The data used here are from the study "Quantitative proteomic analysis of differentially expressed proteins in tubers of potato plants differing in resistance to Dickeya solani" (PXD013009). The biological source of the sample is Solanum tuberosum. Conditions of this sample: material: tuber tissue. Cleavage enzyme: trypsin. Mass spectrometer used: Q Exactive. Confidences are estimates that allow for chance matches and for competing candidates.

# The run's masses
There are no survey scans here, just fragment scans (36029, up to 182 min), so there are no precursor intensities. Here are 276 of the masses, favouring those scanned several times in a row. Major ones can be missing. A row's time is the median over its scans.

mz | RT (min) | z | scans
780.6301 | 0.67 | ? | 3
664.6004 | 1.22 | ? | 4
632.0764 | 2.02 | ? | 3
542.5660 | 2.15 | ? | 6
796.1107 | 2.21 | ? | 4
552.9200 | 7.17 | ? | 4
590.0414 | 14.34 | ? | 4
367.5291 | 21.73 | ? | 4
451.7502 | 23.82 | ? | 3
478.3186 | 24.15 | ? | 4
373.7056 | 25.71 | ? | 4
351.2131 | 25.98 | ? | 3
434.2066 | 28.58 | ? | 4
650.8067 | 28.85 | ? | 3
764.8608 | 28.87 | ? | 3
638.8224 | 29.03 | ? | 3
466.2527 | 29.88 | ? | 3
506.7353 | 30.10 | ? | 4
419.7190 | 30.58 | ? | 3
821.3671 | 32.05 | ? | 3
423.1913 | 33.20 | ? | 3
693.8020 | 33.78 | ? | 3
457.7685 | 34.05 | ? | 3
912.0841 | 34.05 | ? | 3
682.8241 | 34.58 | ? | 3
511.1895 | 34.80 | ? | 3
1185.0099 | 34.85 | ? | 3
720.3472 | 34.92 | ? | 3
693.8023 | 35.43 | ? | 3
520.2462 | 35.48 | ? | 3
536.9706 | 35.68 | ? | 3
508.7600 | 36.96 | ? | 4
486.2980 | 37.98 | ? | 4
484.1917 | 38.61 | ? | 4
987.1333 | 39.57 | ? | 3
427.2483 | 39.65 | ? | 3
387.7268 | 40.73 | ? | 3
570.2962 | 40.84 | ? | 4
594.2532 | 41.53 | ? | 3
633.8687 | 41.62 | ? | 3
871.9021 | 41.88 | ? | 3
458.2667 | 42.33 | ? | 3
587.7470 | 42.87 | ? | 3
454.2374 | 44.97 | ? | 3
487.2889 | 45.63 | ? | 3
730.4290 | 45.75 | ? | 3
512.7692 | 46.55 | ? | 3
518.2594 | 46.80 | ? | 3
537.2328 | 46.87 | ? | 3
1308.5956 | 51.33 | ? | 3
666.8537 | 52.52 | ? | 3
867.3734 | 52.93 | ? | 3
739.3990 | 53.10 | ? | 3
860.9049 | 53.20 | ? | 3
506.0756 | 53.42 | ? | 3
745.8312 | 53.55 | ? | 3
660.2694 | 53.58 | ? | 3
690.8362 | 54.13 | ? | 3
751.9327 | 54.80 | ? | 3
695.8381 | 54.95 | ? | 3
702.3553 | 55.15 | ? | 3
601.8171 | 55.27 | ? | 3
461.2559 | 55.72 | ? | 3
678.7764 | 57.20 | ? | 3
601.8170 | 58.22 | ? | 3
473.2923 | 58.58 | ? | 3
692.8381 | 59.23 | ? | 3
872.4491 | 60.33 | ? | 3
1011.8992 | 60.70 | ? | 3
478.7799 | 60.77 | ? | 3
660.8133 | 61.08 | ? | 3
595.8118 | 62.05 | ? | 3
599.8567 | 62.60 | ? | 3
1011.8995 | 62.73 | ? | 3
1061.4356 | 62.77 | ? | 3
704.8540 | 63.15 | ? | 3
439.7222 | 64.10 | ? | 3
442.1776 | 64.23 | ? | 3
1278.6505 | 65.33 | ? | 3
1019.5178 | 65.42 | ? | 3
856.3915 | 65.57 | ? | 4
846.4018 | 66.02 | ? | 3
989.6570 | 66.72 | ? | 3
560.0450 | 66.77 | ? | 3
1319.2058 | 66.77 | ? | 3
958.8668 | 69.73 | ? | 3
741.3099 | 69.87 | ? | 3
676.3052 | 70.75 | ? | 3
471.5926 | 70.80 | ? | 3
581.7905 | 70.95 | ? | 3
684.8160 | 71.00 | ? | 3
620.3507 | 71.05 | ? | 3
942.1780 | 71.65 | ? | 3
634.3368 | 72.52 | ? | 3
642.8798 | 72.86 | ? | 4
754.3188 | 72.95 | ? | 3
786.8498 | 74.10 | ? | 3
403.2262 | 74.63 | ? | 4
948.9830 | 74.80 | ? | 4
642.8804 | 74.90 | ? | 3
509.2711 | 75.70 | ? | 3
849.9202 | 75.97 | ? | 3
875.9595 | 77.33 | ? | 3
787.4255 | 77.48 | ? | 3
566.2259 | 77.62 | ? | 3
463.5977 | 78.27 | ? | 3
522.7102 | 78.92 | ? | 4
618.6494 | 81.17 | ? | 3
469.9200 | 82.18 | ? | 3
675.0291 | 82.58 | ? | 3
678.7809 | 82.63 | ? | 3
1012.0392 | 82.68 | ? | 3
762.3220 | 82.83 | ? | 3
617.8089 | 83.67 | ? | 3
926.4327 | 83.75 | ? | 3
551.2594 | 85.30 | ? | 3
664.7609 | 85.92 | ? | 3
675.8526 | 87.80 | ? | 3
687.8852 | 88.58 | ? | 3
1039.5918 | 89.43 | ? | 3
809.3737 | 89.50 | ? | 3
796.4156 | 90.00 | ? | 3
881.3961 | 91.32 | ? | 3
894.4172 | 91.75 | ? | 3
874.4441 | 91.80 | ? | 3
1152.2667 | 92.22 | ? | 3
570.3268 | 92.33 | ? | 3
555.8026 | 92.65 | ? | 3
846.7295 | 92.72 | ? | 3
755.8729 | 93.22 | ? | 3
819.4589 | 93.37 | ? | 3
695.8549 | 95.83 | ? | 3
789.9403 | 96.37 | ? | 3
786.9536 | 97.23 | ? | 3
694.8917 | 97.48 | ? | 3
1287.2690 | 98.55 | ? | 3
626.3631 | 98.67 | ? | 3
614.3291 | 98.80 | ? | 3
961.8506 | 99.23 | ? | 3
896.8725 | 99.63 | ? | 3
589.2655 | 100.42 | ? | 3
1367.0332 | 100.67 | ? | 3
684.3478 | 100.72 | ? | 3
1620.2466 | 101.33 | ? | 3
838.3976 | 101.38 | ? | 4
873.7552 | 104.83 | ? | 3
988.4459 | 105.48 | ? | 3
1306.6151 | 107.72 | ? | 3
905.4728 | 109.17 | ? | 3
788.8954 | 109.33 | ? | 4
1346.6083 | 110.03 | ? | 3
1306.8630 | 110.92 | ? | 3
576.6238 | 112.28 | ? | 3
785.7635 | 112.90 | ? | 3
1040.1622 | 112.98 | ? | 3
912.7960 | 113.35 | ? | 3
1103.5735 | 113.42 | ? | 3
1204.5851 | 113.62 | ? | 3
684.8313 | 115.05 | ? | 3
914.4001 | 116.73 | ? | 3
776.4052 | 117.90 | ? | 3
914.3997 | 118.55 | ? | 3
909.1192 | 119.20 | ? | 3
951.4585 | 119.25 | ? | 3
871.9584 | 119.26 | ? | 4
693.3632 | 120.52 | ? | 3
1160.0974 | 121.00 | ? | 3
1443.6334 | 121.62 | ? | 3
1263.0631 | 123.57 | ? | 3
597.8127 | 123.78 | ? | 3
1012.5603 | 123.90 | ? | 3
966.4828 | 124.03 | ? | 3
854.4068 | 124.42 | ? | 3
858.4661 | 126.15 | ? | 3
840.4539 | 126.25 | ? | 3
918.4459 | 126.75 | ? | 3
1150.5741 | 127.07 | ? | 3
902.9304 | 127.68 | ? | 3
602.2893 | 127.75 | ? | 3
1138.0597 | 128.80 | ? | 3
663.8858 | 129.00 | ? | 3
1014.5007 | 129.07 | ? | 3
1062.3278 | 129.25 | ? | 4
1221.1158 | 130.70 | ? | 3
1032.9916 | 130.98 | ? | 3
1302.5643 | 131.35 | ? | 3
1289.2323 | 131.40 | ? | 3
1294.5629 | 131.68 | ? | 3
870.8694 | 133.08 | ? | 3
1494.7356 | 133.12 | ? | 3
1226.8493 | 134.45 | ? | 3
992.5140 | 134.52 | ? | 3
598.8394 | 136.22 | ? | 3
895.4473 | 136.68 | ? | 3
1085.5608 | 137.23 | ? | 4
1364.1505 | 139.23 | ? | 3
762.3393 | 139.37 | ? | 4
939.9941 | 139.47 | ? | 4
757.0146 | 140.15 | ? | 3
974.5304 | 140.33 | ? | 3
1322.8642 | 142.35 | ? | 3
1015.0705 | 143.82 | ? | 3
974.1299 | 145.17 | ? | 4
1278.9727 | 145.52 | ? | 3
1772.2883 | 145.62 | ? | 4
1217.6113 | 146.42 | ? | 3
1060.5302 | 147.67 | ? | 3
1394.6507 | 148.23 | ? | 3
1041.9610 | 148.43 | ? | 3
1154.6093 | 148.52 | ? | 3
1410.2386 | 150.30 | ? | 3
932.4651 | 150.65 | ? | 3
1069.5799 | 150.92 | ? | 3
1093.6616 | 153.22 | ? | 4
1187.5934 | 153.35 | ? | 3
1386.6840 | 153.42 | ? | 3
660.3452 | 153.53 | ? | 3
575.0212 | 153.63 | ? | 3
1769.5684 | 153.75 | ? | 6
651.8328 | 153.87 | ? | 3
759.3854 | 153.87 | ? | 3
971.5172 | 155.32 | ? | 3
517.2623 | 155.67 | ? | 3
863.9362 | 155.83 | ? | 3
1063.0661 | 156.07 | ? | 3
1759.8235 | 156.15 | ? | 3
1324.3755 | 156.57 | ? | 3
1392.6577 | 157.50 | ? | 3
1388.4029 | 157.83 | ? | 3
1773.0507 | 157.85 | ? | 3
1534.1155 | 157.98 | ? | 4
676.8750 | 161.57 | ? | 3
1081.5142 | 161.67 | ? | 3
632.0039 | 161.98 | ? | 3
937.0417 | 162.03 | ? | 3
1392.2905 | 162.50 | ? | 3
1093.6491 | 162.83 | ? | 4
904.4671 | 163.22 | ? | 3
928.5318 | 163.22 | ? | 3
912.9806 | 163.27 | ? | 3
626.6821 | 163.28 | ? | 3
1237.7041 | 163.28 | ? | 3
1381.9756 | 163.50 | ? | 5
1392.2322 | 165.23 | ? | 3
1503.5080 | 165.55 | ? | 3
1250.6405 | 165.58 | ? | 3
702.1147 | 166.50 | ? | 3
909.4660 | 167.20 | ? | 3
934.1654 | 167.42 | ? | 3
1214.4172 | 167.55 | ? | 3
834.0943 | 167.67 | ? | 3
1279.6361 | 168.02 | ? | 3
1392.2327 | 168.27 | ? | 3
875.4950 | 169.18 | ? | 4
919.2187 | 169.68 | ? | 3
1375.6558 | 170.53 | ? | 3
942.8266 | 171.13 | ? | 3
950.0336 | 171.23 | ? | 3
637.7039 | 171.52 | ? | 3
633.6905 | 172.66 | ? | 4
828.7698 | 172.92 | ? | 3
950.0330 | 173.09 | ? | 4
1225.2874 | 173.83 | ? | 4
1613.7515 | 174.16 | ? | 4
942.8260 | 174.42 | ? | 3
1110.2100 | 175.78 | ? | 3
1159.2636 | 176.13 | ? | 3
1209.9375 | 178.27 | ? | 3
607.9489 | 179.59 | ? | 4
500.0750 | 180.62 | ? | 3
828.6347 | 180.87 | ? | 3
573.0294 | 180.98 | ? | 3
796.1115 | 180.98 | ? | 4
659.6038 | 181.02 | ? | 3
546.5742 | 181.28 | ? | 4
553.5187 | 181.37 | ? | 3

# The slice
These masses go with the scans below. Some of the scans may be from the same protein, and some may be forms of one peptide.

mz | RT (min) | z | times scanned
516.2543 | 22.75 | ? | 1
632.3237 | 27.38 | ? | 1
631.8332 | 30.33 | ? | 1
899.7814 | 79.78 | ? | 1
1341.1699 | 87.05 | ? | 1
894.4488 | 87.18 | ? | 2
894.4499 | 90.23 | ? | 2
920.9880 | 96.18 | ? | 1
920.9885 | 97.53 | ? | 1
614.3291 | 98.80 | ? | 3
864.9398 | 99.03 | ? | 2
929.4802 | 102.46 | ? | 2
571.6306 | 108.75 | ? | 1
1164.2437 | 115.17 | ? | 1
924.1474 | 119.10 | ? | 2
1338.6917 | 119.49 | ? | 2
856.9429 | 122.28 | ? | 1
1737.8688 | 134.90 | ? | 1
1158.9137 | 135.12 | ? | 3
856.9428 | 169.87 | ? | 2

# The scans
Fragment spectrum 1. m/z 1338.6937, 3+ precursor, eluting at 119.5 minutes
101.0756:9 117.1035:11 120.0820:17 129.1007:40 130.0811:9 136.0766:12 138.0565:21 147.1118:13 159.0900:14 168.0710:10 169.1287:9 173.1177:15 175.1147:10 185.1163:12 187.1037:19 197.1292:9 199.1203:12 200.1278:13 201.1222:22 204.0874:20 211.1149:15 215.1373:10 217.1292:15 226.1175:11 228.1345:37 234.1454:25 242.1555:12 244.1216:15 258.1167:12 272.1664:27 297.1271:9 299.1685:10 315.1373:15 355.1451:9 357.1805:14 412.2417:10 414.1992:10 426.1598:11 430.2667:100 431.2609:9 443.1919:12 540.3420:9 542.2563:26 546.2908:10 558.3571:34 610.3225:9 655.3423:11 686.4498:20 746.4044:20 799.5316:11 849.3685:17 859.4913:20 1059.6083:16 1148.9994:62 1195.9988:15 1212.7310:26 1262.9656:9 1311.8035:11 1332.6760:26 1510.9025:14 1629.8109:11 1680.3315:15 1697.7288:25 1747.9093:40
Peak assignments: y1 +K 147.1118, y2 +S 234.1454, y4 +PV 430.2667, y5 +K 558.3571, y6 +K 686.4498, y7 +L 799.5316, y11 1212.7310, y12 +V 1311.8035, y14 +AQ 1510.9025, b2 +VQ 228.1345, b3 +E 357.1805, b5 +NA 542.2563, b6 +L 655.3423, y1-H2O 129.1007, prec-H2O+++ 1332.6760, int QVGE 414.1992, int QENA 443.1919
Potential peptides:
  VQENALTGTTTKADDASEANMELLAQVGENLLKKPVSK (high)
From: Patatin group A-2 (Q2MY59) (or a close relative)

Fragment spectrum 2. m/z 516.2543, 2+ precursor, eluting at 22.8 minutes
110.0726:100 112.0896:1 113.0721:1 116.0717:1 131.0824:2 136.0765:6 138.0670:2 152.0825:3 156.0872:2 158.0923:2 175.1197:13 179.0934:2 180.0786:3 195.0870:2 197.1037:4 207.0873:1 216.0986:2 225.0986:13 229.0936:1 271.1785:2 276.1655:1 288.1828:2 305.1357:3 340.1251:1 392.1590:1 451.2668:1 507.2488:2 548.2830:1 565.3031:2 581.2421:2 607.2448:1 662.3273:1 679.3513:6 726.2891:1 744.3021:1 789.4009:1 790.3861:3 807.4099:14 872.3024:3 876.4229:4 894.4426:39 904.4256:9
Peak assignments: y1 +R 175.1197, y3 +YL 451.2668, y4 +N 565.3031, y5 +N 679.3513, y6 +Q 807.4099, y7 +S 894.4426, b2 +HS 225.0986, b5 +QNN 581.2421, b6 +Y 744.3021, y1-NH3 158.0923, y2-NH3 271.1785, y4-NH3 548.2830, y5-NH3 662.3273, y6-NH3 790.3861, y7-H2O 876.4229, b2-H2O 207.0873, b6-H2O 726.2891, a2 197.1037, prec-H2O++ 507.2488, int SQ 216.0986, int NN 229.0936, int NNY 392.1590, imm. H 110.0726, imm. Y 136.0765
Potential peptides:
  HSQNNYLR (very high)
From: Patatin group A-2 (Q2MY59) (or a close relative)

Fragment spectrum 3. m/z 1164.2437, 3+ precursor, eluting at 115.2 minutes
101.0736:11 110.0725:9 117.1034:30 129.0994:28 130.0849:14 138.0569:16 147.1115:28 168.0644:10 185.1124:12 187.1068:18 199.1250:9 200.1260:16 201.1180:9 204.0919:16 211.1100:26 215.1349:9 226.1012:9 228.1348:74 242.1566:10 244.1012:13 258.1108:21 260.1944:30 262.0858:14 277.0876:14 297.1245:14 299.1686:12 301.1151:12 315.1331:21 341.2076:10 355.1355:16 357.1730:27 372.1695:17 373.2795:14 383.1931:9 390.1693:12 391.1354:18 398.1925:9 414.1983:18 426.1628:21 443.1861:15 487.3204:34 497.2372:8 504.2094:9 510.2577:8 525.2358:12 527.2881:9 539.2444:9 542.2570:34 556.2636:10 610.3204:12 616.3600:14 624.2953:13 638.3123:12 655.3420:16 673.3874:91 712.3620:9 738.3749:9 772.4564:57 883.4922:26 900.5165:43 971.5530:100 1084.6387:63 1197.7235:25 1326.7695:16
Against scan 1, this peptide measures about 523.35 Da lighter. Shared peaks include that scan's b2, b3, b5, b6 and y1.
Peak assignments: y1 +K 147.1115, y2 +L 260.1944, y3 +L 373.2795, y4 +N 487.3204, y5 +E 616.3600, y6 +G 673.3874, y7 +V 772.4564, y8 +Q 900.5165, y9 +A 971.5530, y10 +L 1084.6387, y11 +L 1197.7235, y12 +E 1326.7695, b2 +VQ 228.1348, b3 +E 357.1730, b5 +NA 542.2570, b6 +L 655.3420, y1-NH3 130.0849, y8-NH3 883.4922, b2-NH3 211.1100, b5-NH3 525.2358, b6-NH3 638.3123, b7-H2O 738.3749, int QE 258.1108, int NM(+15.99) 262.0858, int M(+15.99)E 277.0876, int GEN 301.1151, int M(+15.99)EL 390.1693, int QVGE 414.1983, int QENA 443.1861, int NM(+15.99)EL 504.2094
Potential peptides:
  VQENALTGTTTKADDASEANM(+15.99)ELLAQVGENLLK (very high)
From: Patatin group A-2 (Q2MY59) (or a close relative)

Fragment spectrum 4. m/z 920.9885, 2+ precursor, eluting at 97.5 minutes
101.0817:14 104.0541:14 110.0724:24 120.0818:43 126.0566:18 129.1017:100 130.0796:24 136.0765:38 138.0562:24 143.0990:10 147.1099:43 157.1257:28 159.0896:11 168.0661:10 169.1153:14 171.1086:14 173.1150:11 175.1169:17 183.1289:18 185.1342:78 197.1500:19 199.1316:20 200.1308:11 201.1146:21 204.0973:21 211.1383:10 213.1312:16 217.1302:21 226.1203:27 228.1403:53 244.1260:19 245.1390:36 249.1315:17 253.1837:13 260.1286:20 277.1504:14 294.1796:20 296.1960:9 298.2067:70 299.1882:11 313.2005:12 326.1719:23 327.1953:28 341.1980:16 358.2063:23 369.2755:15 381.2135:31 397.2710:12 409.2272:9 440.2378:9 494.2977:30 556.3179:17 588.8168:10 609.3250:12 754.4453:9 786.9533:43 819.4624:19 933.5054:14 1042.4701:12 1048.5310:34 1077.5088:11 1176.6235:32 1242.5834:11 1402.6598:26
Peak assignments: y1 +K 147.1099, y10 1042.4701, y12 +SL 1242.5834, y1-H2O 129.1017, y2-H2O 244.1260, imm. M 104.0541, imm. F 120.0818
Potential peptides:
  KMLLLSLGTGTTSEFDK (low)
From: Patatin group A-2 (Q2MY59) (or a close relative), if the peptide is right

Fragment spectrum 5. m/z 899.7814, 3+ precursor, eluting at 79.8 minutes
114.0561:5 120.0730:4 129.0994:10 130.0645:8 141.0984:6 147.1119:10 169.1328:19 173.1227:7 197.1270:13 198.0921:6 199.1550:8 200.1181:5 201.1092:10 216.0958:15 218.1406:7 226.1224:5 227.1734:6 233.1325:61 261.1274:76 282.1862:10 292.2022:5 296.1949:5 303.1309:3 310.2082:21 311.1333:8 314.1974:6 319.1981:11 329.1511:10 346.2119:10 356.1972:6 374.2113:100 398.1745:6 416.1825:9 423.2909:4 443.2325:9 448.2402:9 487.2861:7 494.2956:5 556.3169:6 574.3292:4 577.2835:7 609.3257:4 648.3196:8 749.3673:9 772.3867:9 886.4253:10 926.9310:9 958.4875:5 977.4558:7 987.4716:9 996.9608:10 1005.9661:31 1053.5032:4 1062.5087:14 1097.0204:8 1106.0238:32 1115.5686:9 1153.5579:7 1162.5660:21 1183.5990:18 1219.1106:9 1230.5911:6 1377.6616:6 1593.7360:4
Peak assignments: y1 +K 147.1119, y3 +TA 319.1981, y4 +E 448.2402, y5 +E 577.2835, y6 +A 648.3196, y7 +T 749.3673, y8 +H 886.4253, y9 +T 987.4716, y10 +K 1115.5686, y11 +D 1230.5911, y12 +F 1377.6616, y14 +SE 1593.7360, y17++ +GTT 926.9310, y18++ +T 977.4558, y19++ +G 1005.9661, y20++ +L 1062.5087, y21++ +S 1106.0238, y22++ +L 1162.5660, y23++ +L 1219.1106, b2 +M(+15.99)L 261.1274, b3 +L 374.2113, b5 +LS 574.3292, y19-H2O++ 996.9608, y20-H2O++ 1053.5032, y21-H2O++ 1097.0204, y22-H2O++ 1153.5579, b2-CH4SO 197.1270, b3-H2O 356.1972, b5-H2O 556.3169, a2 233.1325, a3 346.2119, int GTG 216.0958, int LL 227.1734
Potential peptides:
  M(+15.99)LLLSLGTGTTSEFDKTHTAEETAK (very high)
From: Patatin group A-2 (Q2MY59) (or a close relative)

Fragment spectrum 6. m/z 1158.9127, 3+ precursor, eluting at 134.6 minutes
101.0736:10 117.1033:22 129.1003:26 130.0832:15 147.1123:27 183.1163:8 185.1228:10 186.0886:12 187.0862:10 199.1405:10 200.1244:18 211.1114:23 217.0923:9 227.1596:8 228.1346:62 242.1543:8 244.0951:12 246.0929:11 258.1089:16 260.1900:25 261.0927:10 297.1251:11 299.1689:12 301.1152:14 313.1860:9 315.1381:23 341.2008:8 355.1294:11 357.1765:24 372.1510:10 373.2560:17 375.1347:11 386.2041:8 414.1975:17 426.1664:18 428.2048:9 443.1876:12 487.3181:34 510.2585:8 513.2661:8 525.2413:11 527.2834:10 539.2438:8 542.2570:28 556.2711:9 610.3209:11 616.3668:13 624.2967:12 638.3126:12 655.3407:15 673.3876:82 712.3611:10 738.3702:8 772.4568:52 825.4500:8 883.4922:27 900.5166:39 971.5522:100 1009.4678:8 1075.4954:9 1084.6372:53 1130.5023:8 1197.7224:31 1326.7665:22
Relative to scan 3, this peptide measures about 15.99 Da lighter. The peaks in common include that scan's y5, y6, y7, y8, y9, y10, y11 and y12.
Peak assignments: y1 +K 147.1123, y5 616.3668, y6 +G 673.3876, y7 +V 772.4568, y8 +Q 900.5166, y9 +A 971.5522, y10 +L 1084.6372, y11 +L 1197.7224, y12 +E 1326.7665, b2 +VQ 228.1346, b3 +E 357.1765, b5 +NA 542.2570, b6 +L 655.3407, b20++ 1009.4678, y8-NH3 883.4922, b6-NH3 638.3126, b22-H2O++ 1130.5023, int NA 186.0886, int EN 244.0951, int NM 246.0929, int QE 258.1089, int ME 261.0927, int NAL 299.1689, int GEN 301.1152, int LAQ 313.1860, int QEN 372.1510, int NME 375.1347, int QVGE 414.1975, int QENA 443.1876
Potential peptides:
  VQENALTGTTTKADDASEANMELLAQVGENLLK (high)
From: Patatin group A-2 (Q2MY59) (or a close relative)

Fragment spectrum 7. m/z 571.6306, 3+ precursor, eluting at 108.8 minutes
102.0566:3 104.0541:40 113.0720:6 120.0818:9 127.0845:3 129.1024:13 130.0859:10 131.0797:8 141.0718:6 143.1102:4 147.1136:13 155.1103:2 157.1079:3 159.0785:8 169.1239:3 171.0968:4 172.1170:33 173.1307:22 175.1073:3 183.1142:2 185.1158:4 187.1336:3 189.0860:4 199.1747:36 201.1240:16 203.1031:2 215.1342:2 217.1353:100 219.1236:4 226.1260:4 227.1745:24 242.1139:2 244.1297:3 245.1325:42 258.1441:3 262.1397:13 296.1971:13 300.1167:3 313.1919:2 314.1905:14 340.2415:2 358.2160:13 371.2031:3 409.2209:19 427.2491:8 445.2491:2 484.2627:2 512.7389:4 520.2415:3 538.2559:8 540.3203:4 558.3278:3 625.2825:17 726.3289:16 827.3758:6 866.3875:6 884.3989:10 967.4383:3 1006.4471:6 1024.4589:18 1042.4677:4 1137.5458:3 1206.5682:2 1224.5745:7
Peak assignments: y1 +K 147.1136, y2 +D 262.1397, y4 +EF 538.2559, y5 +S 625.2825, y6 +T 726.3289, y7 +T 827.3758, y8 +G 884.3989, y10 +GT 1042.4677, b2 +ML 245.1325, b3 +L 358.2160, b5 +LS 558.3278, y1-H2O 129.1024, y1-NH3 130.0859, y2-H2O 244.1297, y4-H2O 520.2415, y8-H2O 866.3875, y9-H2O 967.4383, y10-H2O 1024.4589, y10-H2O++ 512.7389, y11-H2O 1137.5458, y12-H2O 1224.5745, b5-H2O 540.3203, a2 217.1353, int TT-CO 175.1073, int LS-H2O 183.1142, int TS 189.0860, int LS 201.1240, int TT 203.1031, int LL 227.1745, int SLG 258.1441, imm. M 104.0541, imm. F 120.0818
Potential peptides:
  MLLLSLGTGTTSEFDK (very high)
From: Patatin group A-2 (Q2MY59) (or a close relative)

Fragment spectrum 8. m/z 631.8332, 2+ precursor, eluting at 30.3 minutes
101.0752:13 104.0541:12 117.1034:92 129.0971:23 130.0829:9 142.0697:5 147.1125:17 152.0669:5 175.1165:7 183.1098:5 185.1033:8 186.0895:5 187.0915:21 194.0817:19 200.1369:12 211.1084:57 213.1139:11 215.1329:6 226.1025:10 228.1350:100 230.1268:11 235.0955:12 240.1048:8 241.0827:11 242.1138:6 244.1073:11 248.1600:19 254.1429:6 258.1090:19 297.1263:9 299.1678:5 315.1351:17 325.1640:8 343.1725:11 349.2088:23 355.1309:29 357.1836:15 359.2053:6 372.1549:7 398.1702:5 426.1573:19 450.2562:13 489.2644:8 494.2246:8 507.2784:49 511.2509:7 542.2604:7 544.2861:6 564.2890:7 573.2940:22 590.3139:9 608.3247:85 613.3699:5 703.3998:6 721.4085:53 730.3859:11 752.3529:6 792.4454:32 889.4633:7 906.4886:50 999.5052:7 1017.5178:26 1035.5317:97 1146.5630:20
Compared with scan 6, this peptide measures about 2212.06 Da lighter. Shared peaks include that scan's b2, b5 and y1.
Peak assignments: y1 +K 147.1125, y2 +T 248.1600, y3 +T 349.2088, y4 +T 450.2562, y5 +G 507.2784, y6 +T 608.3247, y7 +L 721.4085, y8 +A 792.4454, y9 +N 906.4886, y10 +E 1035.5317, b2 +VQ 228.1350, b5 +ENA 542.2604, y5-H2O 489.2644, y6-H2O 590.3139, y7-H2O 703.3998, y9-NH3 889.4633, y10-H2O 1017.5178, y11-NH3 1146.5630, y11-H2O++ 573.2940, b2-NH3 211.1084, a2 200.1369, int QE 258.1090
Potential peptides:
  VQENALTGTTTK (very high)
From: Patatin group A-2 (Q2MY59) (or a close relative)

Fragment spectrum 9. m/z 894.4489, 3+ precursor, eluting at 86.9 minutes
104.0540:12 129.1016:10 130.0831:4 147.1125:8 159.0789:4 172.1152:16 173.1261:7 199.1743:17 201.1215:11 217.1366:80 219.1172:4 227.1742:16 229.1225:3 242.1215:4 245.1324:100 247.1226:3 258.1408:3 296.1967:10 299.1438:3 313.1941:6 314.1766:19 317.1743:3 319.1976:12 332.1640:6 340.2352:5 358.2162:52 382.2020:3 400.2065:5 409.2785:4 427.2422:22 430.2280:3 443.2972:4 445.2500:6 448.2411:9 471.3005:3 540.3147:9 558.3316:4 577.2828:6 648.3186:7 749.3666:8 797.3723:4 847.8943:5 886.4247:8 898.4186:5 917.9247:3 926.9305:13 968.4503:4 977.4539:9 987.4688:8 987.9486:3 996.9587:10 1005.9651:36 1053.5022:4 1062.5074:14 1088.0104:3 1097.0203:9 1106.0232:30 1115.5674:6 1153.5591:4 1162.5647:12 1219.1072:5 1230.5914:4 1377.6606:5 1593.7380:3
Against scan 5, this peptide measures about 16.00 Da lighter. The peaks in common include scan 5's y14, y17++, y18++, y19++, y20++, y21++, y22++ and y23++. Moved by the same mass: that scan's b2 to 245.1324, b3 to 358.2162, b5 to 558.3316.
Peak assignments: y1 +K 147.1125, y3 +TA 319.1976, y4 +E 448.2411, y5 +E 577.2828, y6 +A 648.3186, y7 +T 749.3666, y8 +H 886.4247, y9 +T 987.4688, y10 +K 1115.5674, y11 +D 1230.5914, y12 +F 1377.6606, y14 +SE 1593.7380, y14++ 797.3723, y15++ +T 847.8943, y16++ +T 898.4186, y17++ +G 926.9305, y18++ +T 977.4539, y19++ +G 1005.9651, y20++ +L 1062.5074, y21++ +S 1106.0232, y22++ +L 1162.5647, y23++ +L 1219.1072, b2 +ML 245.1324, b3 +L 358.2162, b4 +L 471.3005, b5 +S 558.3316, y1-H2O 129.1016, y2-NH3 201.1215, y4-H2O 430.2280, y17-H2O++ 917.9247, y18-H2O++ 968.4503, y19-H2O++ 996.9587, y20-H2O++ 1053.5022, y21-H2O++ 1097.0203, y22-H2O++ 1153.5591, a2 217.1366, int LL 227.1742, imm. M 104.0540
Potential peptides:
  MLLLSLGTGTTSEFDKTHTAEETAK (very high)
From: Patatin group A-2 (Q2MY59) (or a close relative)

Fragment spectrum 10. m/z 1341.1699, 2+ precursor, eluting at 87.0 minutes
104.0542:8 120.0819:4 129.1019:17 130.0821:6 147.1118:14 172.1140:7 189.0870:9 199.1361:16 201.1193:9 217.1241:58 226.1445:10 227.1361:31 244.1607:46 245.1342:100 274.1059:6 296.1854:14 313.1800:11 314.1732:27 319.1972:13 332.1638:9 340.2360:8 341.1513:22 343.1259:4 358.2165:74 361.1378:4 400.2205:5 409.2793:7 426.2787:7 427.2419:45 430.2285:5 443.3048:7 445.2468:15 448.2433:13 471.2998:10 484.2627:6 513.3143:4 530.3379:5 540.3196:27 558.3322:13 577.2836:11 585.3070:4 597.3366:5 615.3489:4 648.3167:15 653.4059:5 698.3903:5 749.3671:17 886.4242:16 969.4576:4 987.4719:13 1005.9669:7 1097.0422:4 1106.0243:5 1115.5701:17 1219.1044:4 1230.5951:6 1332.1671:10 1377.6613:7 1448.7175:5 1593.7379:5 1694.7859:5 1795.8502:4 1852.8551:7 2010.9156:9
Same neutral mass as scan 9, at another charge and at about the same time. Recurring here: scan 9's y9, y10, y11, y12, y14, y19++, y21++ and y23++.
Peak assignments: y1 +K 147.1118, y3 +TA 319.1972, y4 +E 448.2433, y5 +E 577.2836, y6 +A 648.3167, y7 +T 749.3671, y8 +H 886.4242, y9 +T 987.4719, y10 +K 1115.5701, y11 +D 1230.5951, y12 +F 1377.6613, y14 +SE 1593.7379, y15 +T 1694.7859, y16 +T 1795.8502, y17 +G 1852.8551, y19 +GT 2010.9156, y19++ 1005.9669, y21++ +SL 1106.0243, y23++ +LL 1219.1044, b2 +ML 245.1342, b3 +L 358.2165, b4 +L 471.2998, b5 +S 558.3322, y1-H2O 129.1019, y4-H2O 430.2285, y9-H2O 969.4576, b5-H2O 540.3196, b6-H2O 653.4059, a4 443.3048, a5 530.3379, prec-H2O++ 1332.1671, int TS 189.0870, imm. M 104.0542, imm. F 120.0819
Potential peptides:
  MLLLSLGTGTTSEFDKTHTAEETAK (very high)
From: Patatin group A-2 (Q2MY59) (or a close relative)

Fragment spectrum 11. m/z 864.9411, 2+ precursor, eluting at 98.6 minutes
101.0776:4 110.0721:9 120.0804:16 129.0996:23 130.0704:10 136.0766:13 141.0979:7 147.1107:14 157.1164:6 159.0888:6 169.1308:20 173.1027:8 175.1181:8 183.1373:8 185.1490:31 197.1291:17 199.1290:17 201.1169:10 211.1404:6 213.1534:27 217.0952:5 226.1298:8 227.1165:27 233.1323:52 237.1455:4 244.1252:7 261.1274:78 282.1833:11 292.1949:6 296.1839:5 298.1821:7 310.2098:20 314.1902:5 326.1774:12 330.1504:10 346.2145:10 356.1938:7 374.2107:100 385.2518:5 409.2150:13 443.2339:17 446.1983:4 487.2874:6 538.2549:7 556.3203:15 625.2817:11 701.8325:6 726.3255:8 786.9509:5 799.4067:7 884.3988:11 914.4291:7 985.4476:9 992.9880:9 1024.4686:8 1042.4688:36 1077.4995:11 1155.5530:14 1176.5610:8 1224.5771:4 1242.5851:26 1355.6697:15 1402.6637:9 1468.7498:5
Relative to scan 7, the neutral mass is about 16.00 Da heavier. The peaks in common include that scan's y1, y4, y5, y6, y8 and y10. Shifted by that mass: scan 7's b2 to 261.1274, b3 to 374.2107.
Peak assignments: y1 +K 147.1107, y4 +EFD 538.2549, y5 +S 625.2817, y6 +T 726.3255, y8 +GT 884.3988, y9 +T 985.4476, y10 +G 1042.4688, y11 +L 1155.5530, y12 +S 1242.5851, y13 +L 1355.6697, y14 +L 1468.7498, b2 +M(+15.99)L 261.1274, b3 +L 374.2107, y2-H2O 244.1252, y10-H2O 1024.4686, y12-H2O 1224.5771, b2-CH4SO 197.1291, b3-CH4SO 310.2098, b5-H2O 556.3203, a2 233.1323, a3 346.2145, imm. F 120.0804
Potential peptides:
  M(+15.99)LLLSLGTGTTSEFDK (very high)
From: Patatin group A-2 (Q2MY59) (or a close relative)
Another precursor seems to contribute: LVLPEVYDQDGNPLR/2 at m/z 864.45, with y1 175.1181, y7 799.4067, y8 914.4291, y9 1077.4995, y10 1176.5610, y12 1402.6637

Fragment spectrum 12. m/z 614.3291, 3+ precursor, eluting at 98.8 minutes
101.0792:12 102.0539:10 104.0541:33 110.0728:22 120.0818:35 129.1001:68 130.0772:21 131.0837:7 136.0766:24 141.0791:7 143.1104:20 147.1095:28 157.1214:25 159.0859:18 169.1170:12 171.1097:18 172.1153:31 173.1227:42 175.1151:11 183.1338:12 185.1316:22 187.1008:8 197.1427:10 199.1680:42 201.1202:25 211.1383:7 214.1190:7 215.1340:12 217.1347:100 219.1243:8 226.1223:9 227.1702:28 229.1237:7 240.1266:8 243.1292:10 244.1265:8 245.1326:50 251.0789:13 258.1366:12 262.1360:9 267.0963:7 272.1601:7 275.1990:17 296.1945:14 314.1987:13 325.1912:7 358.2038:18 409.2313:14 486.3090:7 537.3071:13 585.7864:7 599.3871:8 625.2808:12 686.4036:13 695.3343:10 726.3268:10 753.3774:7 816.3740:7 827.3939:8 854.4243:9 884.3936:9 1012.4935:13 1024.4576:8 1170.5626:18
Peak assignments: nothing assigned
Potential peptides: no confident match

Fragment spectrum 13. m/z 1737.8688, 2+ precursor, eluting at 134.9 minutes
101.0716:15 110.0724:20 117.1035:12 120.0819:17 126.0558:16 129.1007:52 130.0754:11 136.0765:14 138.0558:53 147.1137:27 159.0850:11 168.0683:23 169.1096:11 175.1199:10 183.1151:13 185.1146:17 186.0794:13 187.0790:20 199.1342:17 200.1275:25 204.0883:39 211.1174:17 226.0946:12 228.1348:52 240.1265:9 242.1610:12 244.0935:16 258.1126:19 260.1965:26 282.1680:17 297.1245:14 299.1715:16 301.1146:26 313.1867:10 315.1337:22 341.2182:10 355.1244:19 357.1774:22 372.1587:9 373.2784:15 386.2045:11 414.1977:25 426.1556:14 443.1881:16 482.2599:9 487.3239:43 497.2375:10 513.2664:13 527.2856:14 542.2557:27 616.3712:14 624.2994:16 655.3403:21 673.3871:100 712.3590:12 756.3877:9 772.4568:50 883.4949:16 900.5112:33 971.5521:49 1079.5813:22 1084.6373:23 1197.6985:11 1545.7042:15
The same neutral mass as scan 6, in a different charge state and at about the same time. Recurring here: scan 6's b6, y1, y5, y6, y7, y8, y9 and y10.
Peak assignments: y1 +K 147.1137, y2 +L 260.1965, y3 +L 373.2784, y4 +N 487.3239, y5 +E 616.3712, y6 +G 673.3871, y7 +V 772.4568, y8 +Q 900.5112, y9 +A 971.5521, y10 +L 1084.6373, b2 +VQ 228.1348, b3 +E 357.1774, b5 +NA 542.2557, b6 +L 655.3403, b7 +T 756.3877, y1-H2O 129.1007, y8-NH3 883.4949, int NAL 299.1715, int GEN 301.1146, int LAQ 313.1867, int NLL 341.2182, int QVGE 414.1977, int QENA 443.1881, imm. Q 101.0716
Potential peptides:
  VQENALTGTTTKADDASEANMELLAQVGENLLK (very high)
From: Patatin group A-2 (Q2MY59) (or a close relative)

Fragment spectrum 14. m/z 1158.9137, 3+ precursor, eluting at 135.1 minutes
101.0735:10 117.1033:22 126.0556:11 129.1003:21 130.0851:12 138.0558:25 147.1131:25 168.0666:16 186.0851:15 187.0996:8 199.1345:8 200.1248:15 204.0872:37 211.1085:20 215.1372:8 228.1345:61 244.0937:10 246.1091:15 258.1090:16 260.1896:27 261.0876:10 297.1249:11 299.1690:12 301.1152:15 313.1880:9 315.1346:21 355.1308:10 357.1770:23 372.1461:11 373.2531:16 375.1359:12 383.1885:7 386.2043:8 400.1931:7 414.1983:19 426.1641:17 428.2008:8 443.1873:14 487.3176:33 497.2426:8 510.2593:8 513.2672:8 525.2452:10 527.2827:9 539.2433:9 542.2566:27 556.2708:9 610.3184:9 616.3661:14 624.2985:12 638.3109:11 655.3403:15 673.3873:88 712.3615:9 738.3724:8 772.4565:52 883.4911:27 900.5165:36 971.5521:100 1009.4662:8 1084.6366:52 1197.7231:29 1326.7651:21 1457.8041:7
Same precursor as scan 6. The peaks in common include scan 6's y5, y6, y7, y8, y9, y10, y11 and y12.
Peak assignments: y1 +K 147.1131, y5 616.3661, y6 +G 673.3873, y7 +V 772.4565, y8 +Q 900.5165, y9 +A 971.5521, y10 +L 1084.6366, y11 +L 1197.7231, y12 +E 1326.7651, y13 +M 1457.8041, b2 +VQ 228.1345, b3 +E 357.1770, b5 +NA 542.2566, b6 +L 655.3403, b20++ 1009.4662, y1-NH3 130.0851, y8-NH3 883.4911, b2-NH3 211.1085, b6-NH3 638.3109, b7-H2O 738.3724, int LT 215.1372, int EN 244.0937, int QE 258.1090, int NAL 299.1690, int GEN 301.1152, int LAQ 313.1880, int NME 375.1359, int QVGE 414.1983, int QENA 443.1873
Potential peptides:
  VQENALTGTTTKADDASEANMELLAQVGENLLK (high)
From: Patatin group A-2 (Q2MY59) (or a close relative)

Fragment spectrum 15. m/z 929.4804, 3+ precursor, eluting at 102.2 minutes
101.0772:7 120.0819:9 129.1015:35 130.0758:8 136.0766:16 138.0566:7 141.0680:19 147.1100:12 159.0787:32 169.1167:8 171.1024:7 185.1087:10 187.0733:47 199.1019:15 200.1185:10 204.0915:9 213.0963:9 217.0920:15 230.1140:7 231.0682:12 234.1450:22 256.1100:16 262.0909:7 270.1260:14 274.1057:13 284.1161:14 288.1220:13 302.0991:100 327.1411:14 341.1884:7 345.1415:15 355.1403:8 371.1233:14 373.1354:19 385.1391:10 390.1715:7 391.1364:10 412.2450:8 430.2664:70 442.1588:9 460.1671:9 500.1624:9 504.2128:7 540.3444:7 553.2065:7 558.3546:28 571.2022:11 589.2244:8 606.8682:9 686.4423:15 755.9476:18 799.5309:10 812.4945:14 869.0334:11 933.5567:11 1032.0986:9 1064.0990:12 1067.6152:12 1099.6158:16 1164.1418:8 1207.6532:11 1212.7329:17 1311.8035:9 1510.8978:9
Relative to scan 1, the neutral mass is about 1227.64 Da lighter. Shared peaks include scan 1's y1, y2, y4, y5, y7, y11, y12 and y14.
Peak assignments: y1 +K 147.1100, y2 +S 234.1450, y4 +PV 430.2664, y5 +K 558.3546, y7 +LK 799.5309, y11 1212.7329, y11++ 606.8682, y12 +V 1311.8035, y14 +AQ 1510.8978, y14++ 755.9476, y15++ +L 812.4945, y16++ +L 869.0334, y17++ +E 933.5567, y19++ +NM(+15.99) 1064.0990, y20++ +A 1099.6158, y21++ +E 1164.1418, y22++ +S 1207.6532, b2 +AD 187.0733, b3 +D 302.0991, b4 +A 373.1354, b5 +S 460.1671, y1-H2O 129.1015, y5-H2O 540.3444, y19-CH4SO++ 1032.0986, y20-CH4SO++ 1067.6152, b5-H2O 442.1588, b6-H2O 571.2022, a2 159.0787, a3 274.1057, a4 345.1415, int M(+15.99)EL 390.1715, int NM(+15.99)EL 504.2128
Potential peptides:
  ADDASEANM(+15.99)ELLAQVGENLLKKPVSK (very high)
From: Patatin group A-2 (Q2MY59) (or a close relative)

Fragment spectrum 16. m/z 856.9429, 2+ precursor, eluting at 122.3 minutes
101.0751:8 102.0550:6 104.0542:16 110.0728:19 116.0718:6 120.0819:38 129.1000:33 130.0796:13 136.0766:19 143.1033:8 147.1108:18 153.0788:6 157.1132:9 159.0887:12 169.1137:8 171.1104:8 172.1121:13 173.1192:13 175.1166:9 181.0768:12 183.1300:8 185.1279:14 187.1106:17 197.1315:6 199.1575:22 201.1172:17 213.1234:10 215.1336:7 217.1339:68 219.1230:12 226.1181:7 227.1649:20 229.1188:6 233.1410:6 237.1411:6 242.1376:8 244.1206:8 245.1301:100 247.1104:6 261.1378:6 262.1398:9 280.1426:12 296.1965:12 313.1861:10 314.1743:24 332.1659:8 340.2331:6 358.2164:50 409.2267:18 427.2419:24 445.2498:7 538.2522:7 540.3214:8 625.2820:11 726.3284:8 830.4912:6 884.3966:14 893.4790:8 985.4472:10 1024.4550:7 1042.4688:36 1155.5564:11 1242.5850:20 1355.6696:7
The same neutral mass as scan 7, in a different charge state, but 14 min later. Shared peaks include scan 7's b3, y1, y2, y4, y5, y6, y8 and y10.
Peak assignments: y1 +K 147.1108, y2 +D 262.1398, y4 +EF 538.2522, y5 +S 625.2820, y6 +T 726.3284, y8 +GT 884.3966, y9 +T 985.4472, y10 +G 1042.4688, y11 +L 1155.5564, y12 +S 1242.5850, y13 +L 1355.6696, b2 +ML 245.1301, b3 +L 358.2164, y10-H2O 1024.4550, b5-H2O 540.3214, a2 217.1339, imm. E 102.0550, imm. M 104.0542, imm. F 120.0819
Potential peptides:
  MLLLSLGTGTTSEFDK (very high)
From: Patatin group A-2 (Q2MY59) (or a close relative)

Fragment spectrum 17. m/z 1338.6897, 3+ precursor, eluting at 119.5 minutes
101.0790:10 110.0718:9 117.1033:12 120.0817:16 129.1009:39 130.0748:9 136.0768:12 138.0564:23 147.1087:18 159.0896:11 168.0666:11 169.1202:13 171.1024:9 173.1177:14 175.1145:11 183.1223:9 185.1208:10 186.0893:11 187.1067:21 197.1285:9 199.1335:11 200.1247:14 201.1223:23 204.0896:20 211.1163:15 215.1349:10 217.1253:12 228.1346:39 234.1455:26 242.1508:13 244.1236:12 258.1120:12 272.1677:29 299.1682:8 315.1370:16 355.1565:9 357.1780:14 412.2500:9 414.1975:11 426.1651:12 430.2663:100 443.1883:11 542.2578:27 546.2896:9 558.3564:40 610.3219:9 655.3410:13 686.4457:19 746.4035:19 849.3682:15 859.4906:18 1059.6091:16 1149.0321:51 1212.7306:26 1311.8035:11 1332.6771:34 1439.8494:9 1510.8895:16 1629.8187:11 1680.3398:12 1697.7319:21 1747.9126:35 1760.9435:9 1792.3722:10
Same precursor as scan 1 and at about the same time. The peaks in common include scan 1's b6, y2, y4, y5, y6, y11, y12 and y14.
Peak assignments: y2 +SK 234.1455, y4 +PV 430.2663, y5 +K 558.3564, y6 +K 686.4457, y11 1212.7306, y12 +V 1311.8035, y13 +Q 1439.8494, y14 +A 1510.8895, y31++ 1629.8187, y32++ +T 1680.3398, b2 +VQ 228.1346, b3 +E 357.1780, b5 +NA 542.2578, b6 +L 655.3410, y1-H2O 129.1009, y4-H2O 412.2500, prec-H2O+++ 1332.6771, int QVGE 414.1975, int QENA 443.1883
Potential peptides:
  VQENALTGTTTKADDASEANMELLAQVGENLLKKPVSK (high)
From: Patatin group A-2 (Q2MY59) (or a close relative)

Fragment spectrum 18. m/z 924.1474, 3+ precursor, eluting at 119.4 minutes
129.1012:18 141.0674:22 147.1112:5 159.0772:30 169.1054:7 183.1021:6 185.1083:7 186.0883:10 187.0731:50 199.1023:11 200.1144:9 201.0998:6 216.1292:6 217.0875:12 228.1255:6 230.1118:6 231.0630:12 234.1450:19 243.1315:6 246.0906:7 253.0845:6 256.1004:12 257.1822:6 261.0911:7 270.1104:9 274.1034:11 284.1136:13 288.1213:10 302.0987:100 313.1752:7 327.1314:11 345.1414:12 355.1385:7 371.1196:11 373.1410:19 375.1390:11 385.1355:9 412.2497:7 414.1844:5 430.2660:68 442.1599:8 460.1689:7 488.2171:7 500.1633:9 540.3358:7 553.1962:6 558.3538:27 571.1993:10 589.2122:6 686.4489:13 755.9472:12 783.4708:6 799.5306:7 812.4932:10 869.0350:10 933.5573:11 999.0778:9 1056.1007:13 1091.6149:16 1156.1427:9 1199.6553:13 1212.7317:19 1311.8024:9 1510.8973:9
Compared with scan 15, this peptide measures about 16.00 Da lighter. Recurring here: that scan's y4, y11, y12, y14, y14++, y15++, y16++ and y17++. Moved by the same mass, divided by the ion's charge: that scan's y19++ to 1056.1007, y20++ to 1091.6149, y21++ to 1156.1427, y22++ to 1199.6553.
Peak assignments: y1 +K 147.1112, y2 +S 234.1450, y4 +PV 430.2660, y11 1212.7317, y12 +V 1311.8024, y14 +AQ 1510.8973, y14++ 755.9472, y15++ +L 812.4932, y16++ +L 869.0350, y17++ +E 933.5573, y18++ +M 999.0778, y19++ +N 1056.1007, y20++ +A 1091.6149, y21++ +E 1156.1427, y22++ +S 1199.6553, b2 +AD 187.0731, b3 +D 302.0987, b5 +AS 460.1689, b6 +E 589.2122, y1-H2O 129.1012, b5-H2O 442.1599, b6-H2O 571.1993, a2 159.0772, a3 274.1034, int AN 186.0883, int DD 231.0630, int NM 246.0906, int ME 261.0911, int ASE-H2O 270.1104, int ASE 288.1213, int NMEL 488.2171
Potential peptides:
  ADDASEANMELLAQVGENLLKKPVSK (very high)
From: Patatin group A-2 (Q2MY59) (or a close relative)

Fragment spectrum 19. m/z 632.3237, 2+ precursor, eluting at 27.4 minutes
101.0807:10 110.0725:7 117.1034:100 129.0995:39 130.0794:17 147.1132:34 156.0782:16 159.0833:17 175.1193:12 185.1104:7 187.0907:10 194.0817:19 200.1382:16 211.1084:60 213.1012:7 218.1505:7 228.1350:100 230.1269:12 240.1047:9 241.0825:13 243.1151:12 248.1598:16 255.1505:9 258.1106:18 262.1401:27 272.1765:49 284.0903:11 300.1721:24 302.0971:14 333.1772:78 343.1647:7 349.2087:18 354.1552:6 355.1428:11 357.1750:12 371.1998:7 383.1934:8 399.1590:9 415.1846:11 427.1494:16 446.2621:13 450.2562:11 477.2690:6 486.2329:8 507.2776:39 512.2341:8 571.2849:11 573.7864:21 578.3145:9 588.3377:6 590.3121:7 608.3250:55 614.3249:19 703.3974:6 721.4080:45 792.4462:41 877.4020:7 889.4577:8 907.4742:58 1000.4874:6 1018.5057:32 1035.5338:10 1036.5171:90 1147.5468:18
Peak assignments: y1 +K 147.1132, y2 +T 248.1598, y3 +T 349.2087, y4 +T 450.2562, y5 +G 507.2776, y6 +T 608.3250, y7 +L 721.4080, y8 +A 792.4462, y9 +D 907.4742, y10 +E 1036.5171, b2 +VQ 228.1350, b3 +E 357.1750, y6-H2O 590.3121, y7-H2O 703.3974, y9-H2O 889.4577, y10-H2O 1018.5057, y11-NH3 1147.5468, y11-H2O++ 573.7864, b2-NH3 211.1084, a2 200.1382, int QE 258.1106
Potential peptides:
  VQEDALTGTTTK (very high)
From: Patatin group A-2 (Q2MY59) (or a close relative)

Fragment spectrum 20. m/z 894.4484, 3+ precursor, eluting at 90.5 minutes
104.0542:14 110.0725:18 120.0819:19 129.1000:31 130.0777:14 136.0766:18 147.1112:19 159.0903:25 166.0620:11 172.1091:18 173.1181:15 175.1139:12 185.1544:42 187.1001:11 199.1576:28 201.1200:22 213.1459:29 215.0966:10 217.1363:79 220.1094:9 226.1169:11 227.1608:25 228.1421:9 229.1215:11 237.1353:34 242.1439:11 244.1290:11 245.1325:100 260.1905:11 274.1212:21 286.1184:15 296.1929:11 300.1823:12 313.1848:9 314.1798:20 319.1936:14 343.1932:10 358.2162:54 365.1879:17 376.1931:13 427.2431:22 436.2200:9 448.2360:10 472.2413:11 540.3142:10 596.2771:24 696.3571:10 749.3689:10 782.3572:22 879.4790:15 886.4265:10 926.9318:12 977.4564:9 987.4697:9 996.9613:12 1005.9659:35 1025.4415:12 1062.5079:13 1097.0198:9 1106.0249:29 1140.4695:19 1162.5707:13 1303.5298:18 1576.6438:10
Same precursor as scan 9, but 4 min later. Shared peaks include that scan's y8, y9, y17++, y18++, y19++, y20++, y21++ and y22++.
Peak assignments: y1 +K 147.1112, y3 +TA 319.1936, y4 +E 448.2360, y7 +TAE 749.3689, y8 +H 886.4265, y9 +T 987.4697, y17++ 926.9318, y18++ +T 977.4564, y19++ +G 1005.9659, y20++ +L 1062.5079, y21++ +S 1106.0249, y22++ +L 1162.5707, b2 +ML 245.1325, b3 +L 358.2162, y19-H2O++ 996.9613, y21-H2O++ 1097.0198, a2 217.1363, int DK 244.1290, imm. M 104.0542, imm. H 110.0725, imm. F 120.0819
Potential peptides:
  MLLLSLGTGTTSEFDKTHTAEETAK (very high)
From: Patatin group A-2 (Q2MY59) (or a close relative)
Another precursor seems to contribute: LVSWYDNEWGYSNR/2 at m/z 894.90, with y3 376.1931, y5 596.2771, y6 782.3572, y8 1025.4415, y9 1140.4695, y10 1303.5298, y12 1576.6438

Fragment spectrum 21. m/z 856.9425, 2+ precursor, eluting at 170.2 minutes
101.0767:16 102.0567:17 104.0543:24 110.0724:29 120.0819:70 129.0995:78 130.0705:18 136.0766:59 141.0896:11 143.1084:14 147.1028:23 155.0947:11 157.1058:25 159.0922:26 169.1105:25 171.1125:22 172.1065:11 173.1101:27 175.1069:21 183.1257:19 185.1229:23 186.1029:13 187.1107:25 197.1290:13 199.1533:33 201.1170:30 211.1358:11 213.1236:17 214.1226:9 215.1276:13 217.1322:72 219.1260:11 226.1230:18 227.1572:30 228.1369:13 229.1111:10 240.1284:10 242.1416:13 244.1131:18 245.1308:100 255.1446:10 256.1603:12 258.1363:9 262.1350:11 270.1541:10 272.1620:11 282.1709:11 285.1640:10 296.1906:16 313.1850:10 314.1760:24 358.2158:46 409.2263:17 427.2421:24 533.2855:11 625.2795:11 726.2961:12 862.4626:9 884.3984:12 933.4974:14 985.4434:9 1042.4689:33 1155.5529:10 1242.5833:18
The same neutral mass as scan 7, in a different charge state, but 61 min later. Recurring here: scan 7's b2, b3, y5, y8 and y10.
Peak assignments: y5 625.2795, y8 +GTT 884.3984, y9 +T 985.4434, y10 +G 1042.4689, y11 +L 1155.5529, y12 +S 1242.5833, b2 +ML 245.1308, b3 +L 358.2158, int LGT 272.1620, imm. M 104.0543, imm. F 120.0819
Potential peptides:
  MLLLSLGTGTTSEFDK (very high)
From: Patatin group A-2 (Q2MY59) (or a close relative)

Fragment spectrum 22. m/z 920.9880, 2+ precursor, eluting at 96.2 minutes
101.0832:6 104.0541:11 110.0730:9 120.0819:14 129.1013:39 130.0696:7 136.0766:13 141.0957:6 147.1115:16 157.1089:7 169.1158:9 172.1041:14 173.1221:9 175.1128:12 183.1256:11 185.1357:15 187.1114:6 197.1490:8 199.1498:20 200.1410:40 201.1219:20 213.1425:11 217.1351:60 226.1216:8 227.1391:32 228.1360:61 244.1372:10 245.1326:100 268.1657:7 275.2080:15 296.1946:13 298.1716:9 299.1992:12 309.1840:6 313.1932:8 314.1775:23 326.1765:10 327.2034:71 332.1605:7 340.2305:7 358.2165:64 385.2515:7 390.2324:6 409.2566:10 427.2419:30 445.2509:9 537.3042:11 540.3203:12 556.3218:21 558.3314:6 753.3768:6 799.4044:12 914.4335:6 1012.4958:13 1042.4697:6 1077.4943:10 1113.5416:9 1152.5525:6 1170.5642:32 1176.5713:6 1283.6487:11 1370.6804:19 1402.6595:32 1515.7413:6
Peak assignments: nothing assigned
Potential peptides: no reliable match

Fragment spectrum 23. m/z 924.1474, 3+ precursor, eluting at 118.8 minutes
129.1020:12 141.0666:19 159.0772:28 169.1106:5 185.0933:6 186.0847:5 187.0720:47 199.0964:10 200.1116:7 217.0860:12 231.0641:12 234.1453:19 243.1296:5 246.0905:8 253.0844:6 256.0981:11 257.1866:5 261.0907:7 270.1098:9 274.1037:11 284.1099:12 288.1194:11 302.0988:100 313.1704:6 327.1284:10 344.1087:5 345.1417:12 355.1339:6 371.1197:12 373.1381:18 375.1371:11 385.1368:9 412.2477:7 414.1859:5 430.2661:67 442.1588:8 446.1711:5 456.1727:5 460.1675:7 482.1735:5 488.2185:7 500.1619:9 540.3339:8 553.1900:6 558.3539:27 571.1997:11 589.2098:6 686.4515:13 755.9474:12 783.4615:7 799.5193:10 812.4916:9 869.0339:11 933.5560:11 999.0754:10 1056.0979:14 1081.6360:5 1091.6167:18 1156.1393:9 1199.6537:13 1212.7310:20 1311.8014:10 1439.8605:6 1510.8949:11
The same precursor as scan 18. Recurring here: scan 18's y15++, y16++, y17++, y18++, y19++, y20++, y21++ and y22++.
Peak assignments: y2 +SK 234.1453, y4 +PV 430.2661, y6 +KK 686.4515, y11 1212.7310, y12 +V 1311.8014, y13 +Q 1439.8605, y14 +A 1510.8949, y14++ 755.9474, y15++ +L 812.4916, y16++ +L 869.0339, y17++ +E 933.5560, y18++ +M 999.0754, y19++ +N 1056.0979, y20++ +A 1091.6167, y21++ +E 1156.1393, y22++ +S 1199.6537, b2 +AD 187.0720, b3 +D 302.0988, b4 +A 373.1381, b5 +S 460.1675, b6 +E 589.2098, y1-H2O 129.1020, b5-H2O 442.1588, b6-H2O 571.1997, a2 159.0772, a3 274.1037, a4 345.1417, int NM 246.0905, int ME 261.0907, int ASE-H2O 270.1098, int ASE 288.1194, int EANM 446.1711, int NMEL 488.2185
Potential peptides:
  ADDASEANMELLAQVGENLLKKPVSK (very high)
From: Patatin group A-2 (Q2MY59) (or a close relative)

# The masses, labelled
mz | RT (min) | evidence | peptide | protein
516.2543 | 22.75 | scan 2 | HSQNNYLR | Patatin group A-2 (Q2MY59) (or a close relative)
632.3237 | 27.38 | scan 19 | VQEDALTGTTTK | Patatin group A-2 (Q2MY59) (or a close relative)
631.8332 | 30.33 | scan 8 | VQENALTGTTTK | Patatin group A-2 (Q2MY59) (or a close relative)
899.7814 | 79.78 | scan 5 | M(+15.99)LLLSLGTGTTSEFDKTHTAEETAK | Patatin group A-2 (Q2MY59) (or a close relative)
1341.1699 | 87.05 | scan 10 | MLLLSLGTGTTSEFDKTHTAEETAK | Patatin group A-2 (Q2MY59) (or a close relative)
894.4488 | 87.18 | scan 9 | MLLLSLGTGTTSEFDKTHTAEETAK | Patatin group A-2 (Q2MY59) (or a close relative)
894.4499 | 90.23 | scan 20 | MLLLSLGTGTTSEFDKTHTAEETAK | Patatin group A-2 (Q2MY59) (or a close relative)
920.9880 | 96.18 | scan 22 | not assigned | -
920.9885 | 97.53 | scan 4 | KMLLLSLGTGTTSEFDK (uncertain) | Patatin group A-2 (Q2MY59) (or a close relative), if the peptide is right
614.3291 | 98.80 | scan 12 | not assigned | -
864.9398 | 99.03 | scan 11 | M(+15.99)LLLSLGTGTTSEFDK | Patatin group A-2 (Q2MY59) (or a close relative)
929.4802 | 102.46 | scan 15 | ADDASEANM(+15.99)ELLAQVGENLLKKPVSK | Patatin group A-2 (Q2MY59) (or a close relative)
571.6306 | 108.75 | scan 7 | MLLLSLGTGTTSEFDK | Patatin group A-2 (Q2MY59) (or a close relative)
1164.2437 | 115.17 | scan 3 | VQENALTGTTTKADDASEANM(+15.99)ELLAQVGENLLK | Patatin group A-2 (Q2MY59) (or a close relative)
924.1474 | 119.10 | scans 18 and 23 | ADDASEANMELLAQVGENLLKKPVSK | Patatin group A-2 (Q2MY59) (or a close relative)
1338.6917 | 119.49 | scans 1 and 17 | VQENALTGTTTKADDASEANMELLAQVGENLLKKPVSK | Patatin group A-2 (Q2MY59) (or a close relative)
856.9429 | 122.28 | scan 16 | MLLLSLGTGTTSEFDK | Patatin group A-2 (Q2MY59) (or a close relative)
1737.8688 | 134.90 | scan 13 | VQENALTGTTTKADDASEANMELLAQVGENLLK | Patatin group A-2 (Q2MY59) (or a close relative)
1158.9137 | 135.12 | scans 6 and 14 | VQENALTGTTTKADDASEANMELLAQVGENLLK | Patatin group A-2 (Q2MY59) (or a close relative)
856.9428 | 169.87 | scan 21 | MLLLSLGTGTTSEFDK | Patatin group A-2 (Q2MY59) (or a close relative)

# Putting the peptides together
- Scans 1, 2, 3, 5, 6, 7, 8, 9, 10, 11, 13, 14, 15, 16, 17, 18, 19, 20, 21 and 23: 8 peptides of Patatin group A-2 (Q2MY59). These scans cover residues 254-278 and 312-357 of its 387 residues. Each could also come from a close relative. Scan 4 may belong here too.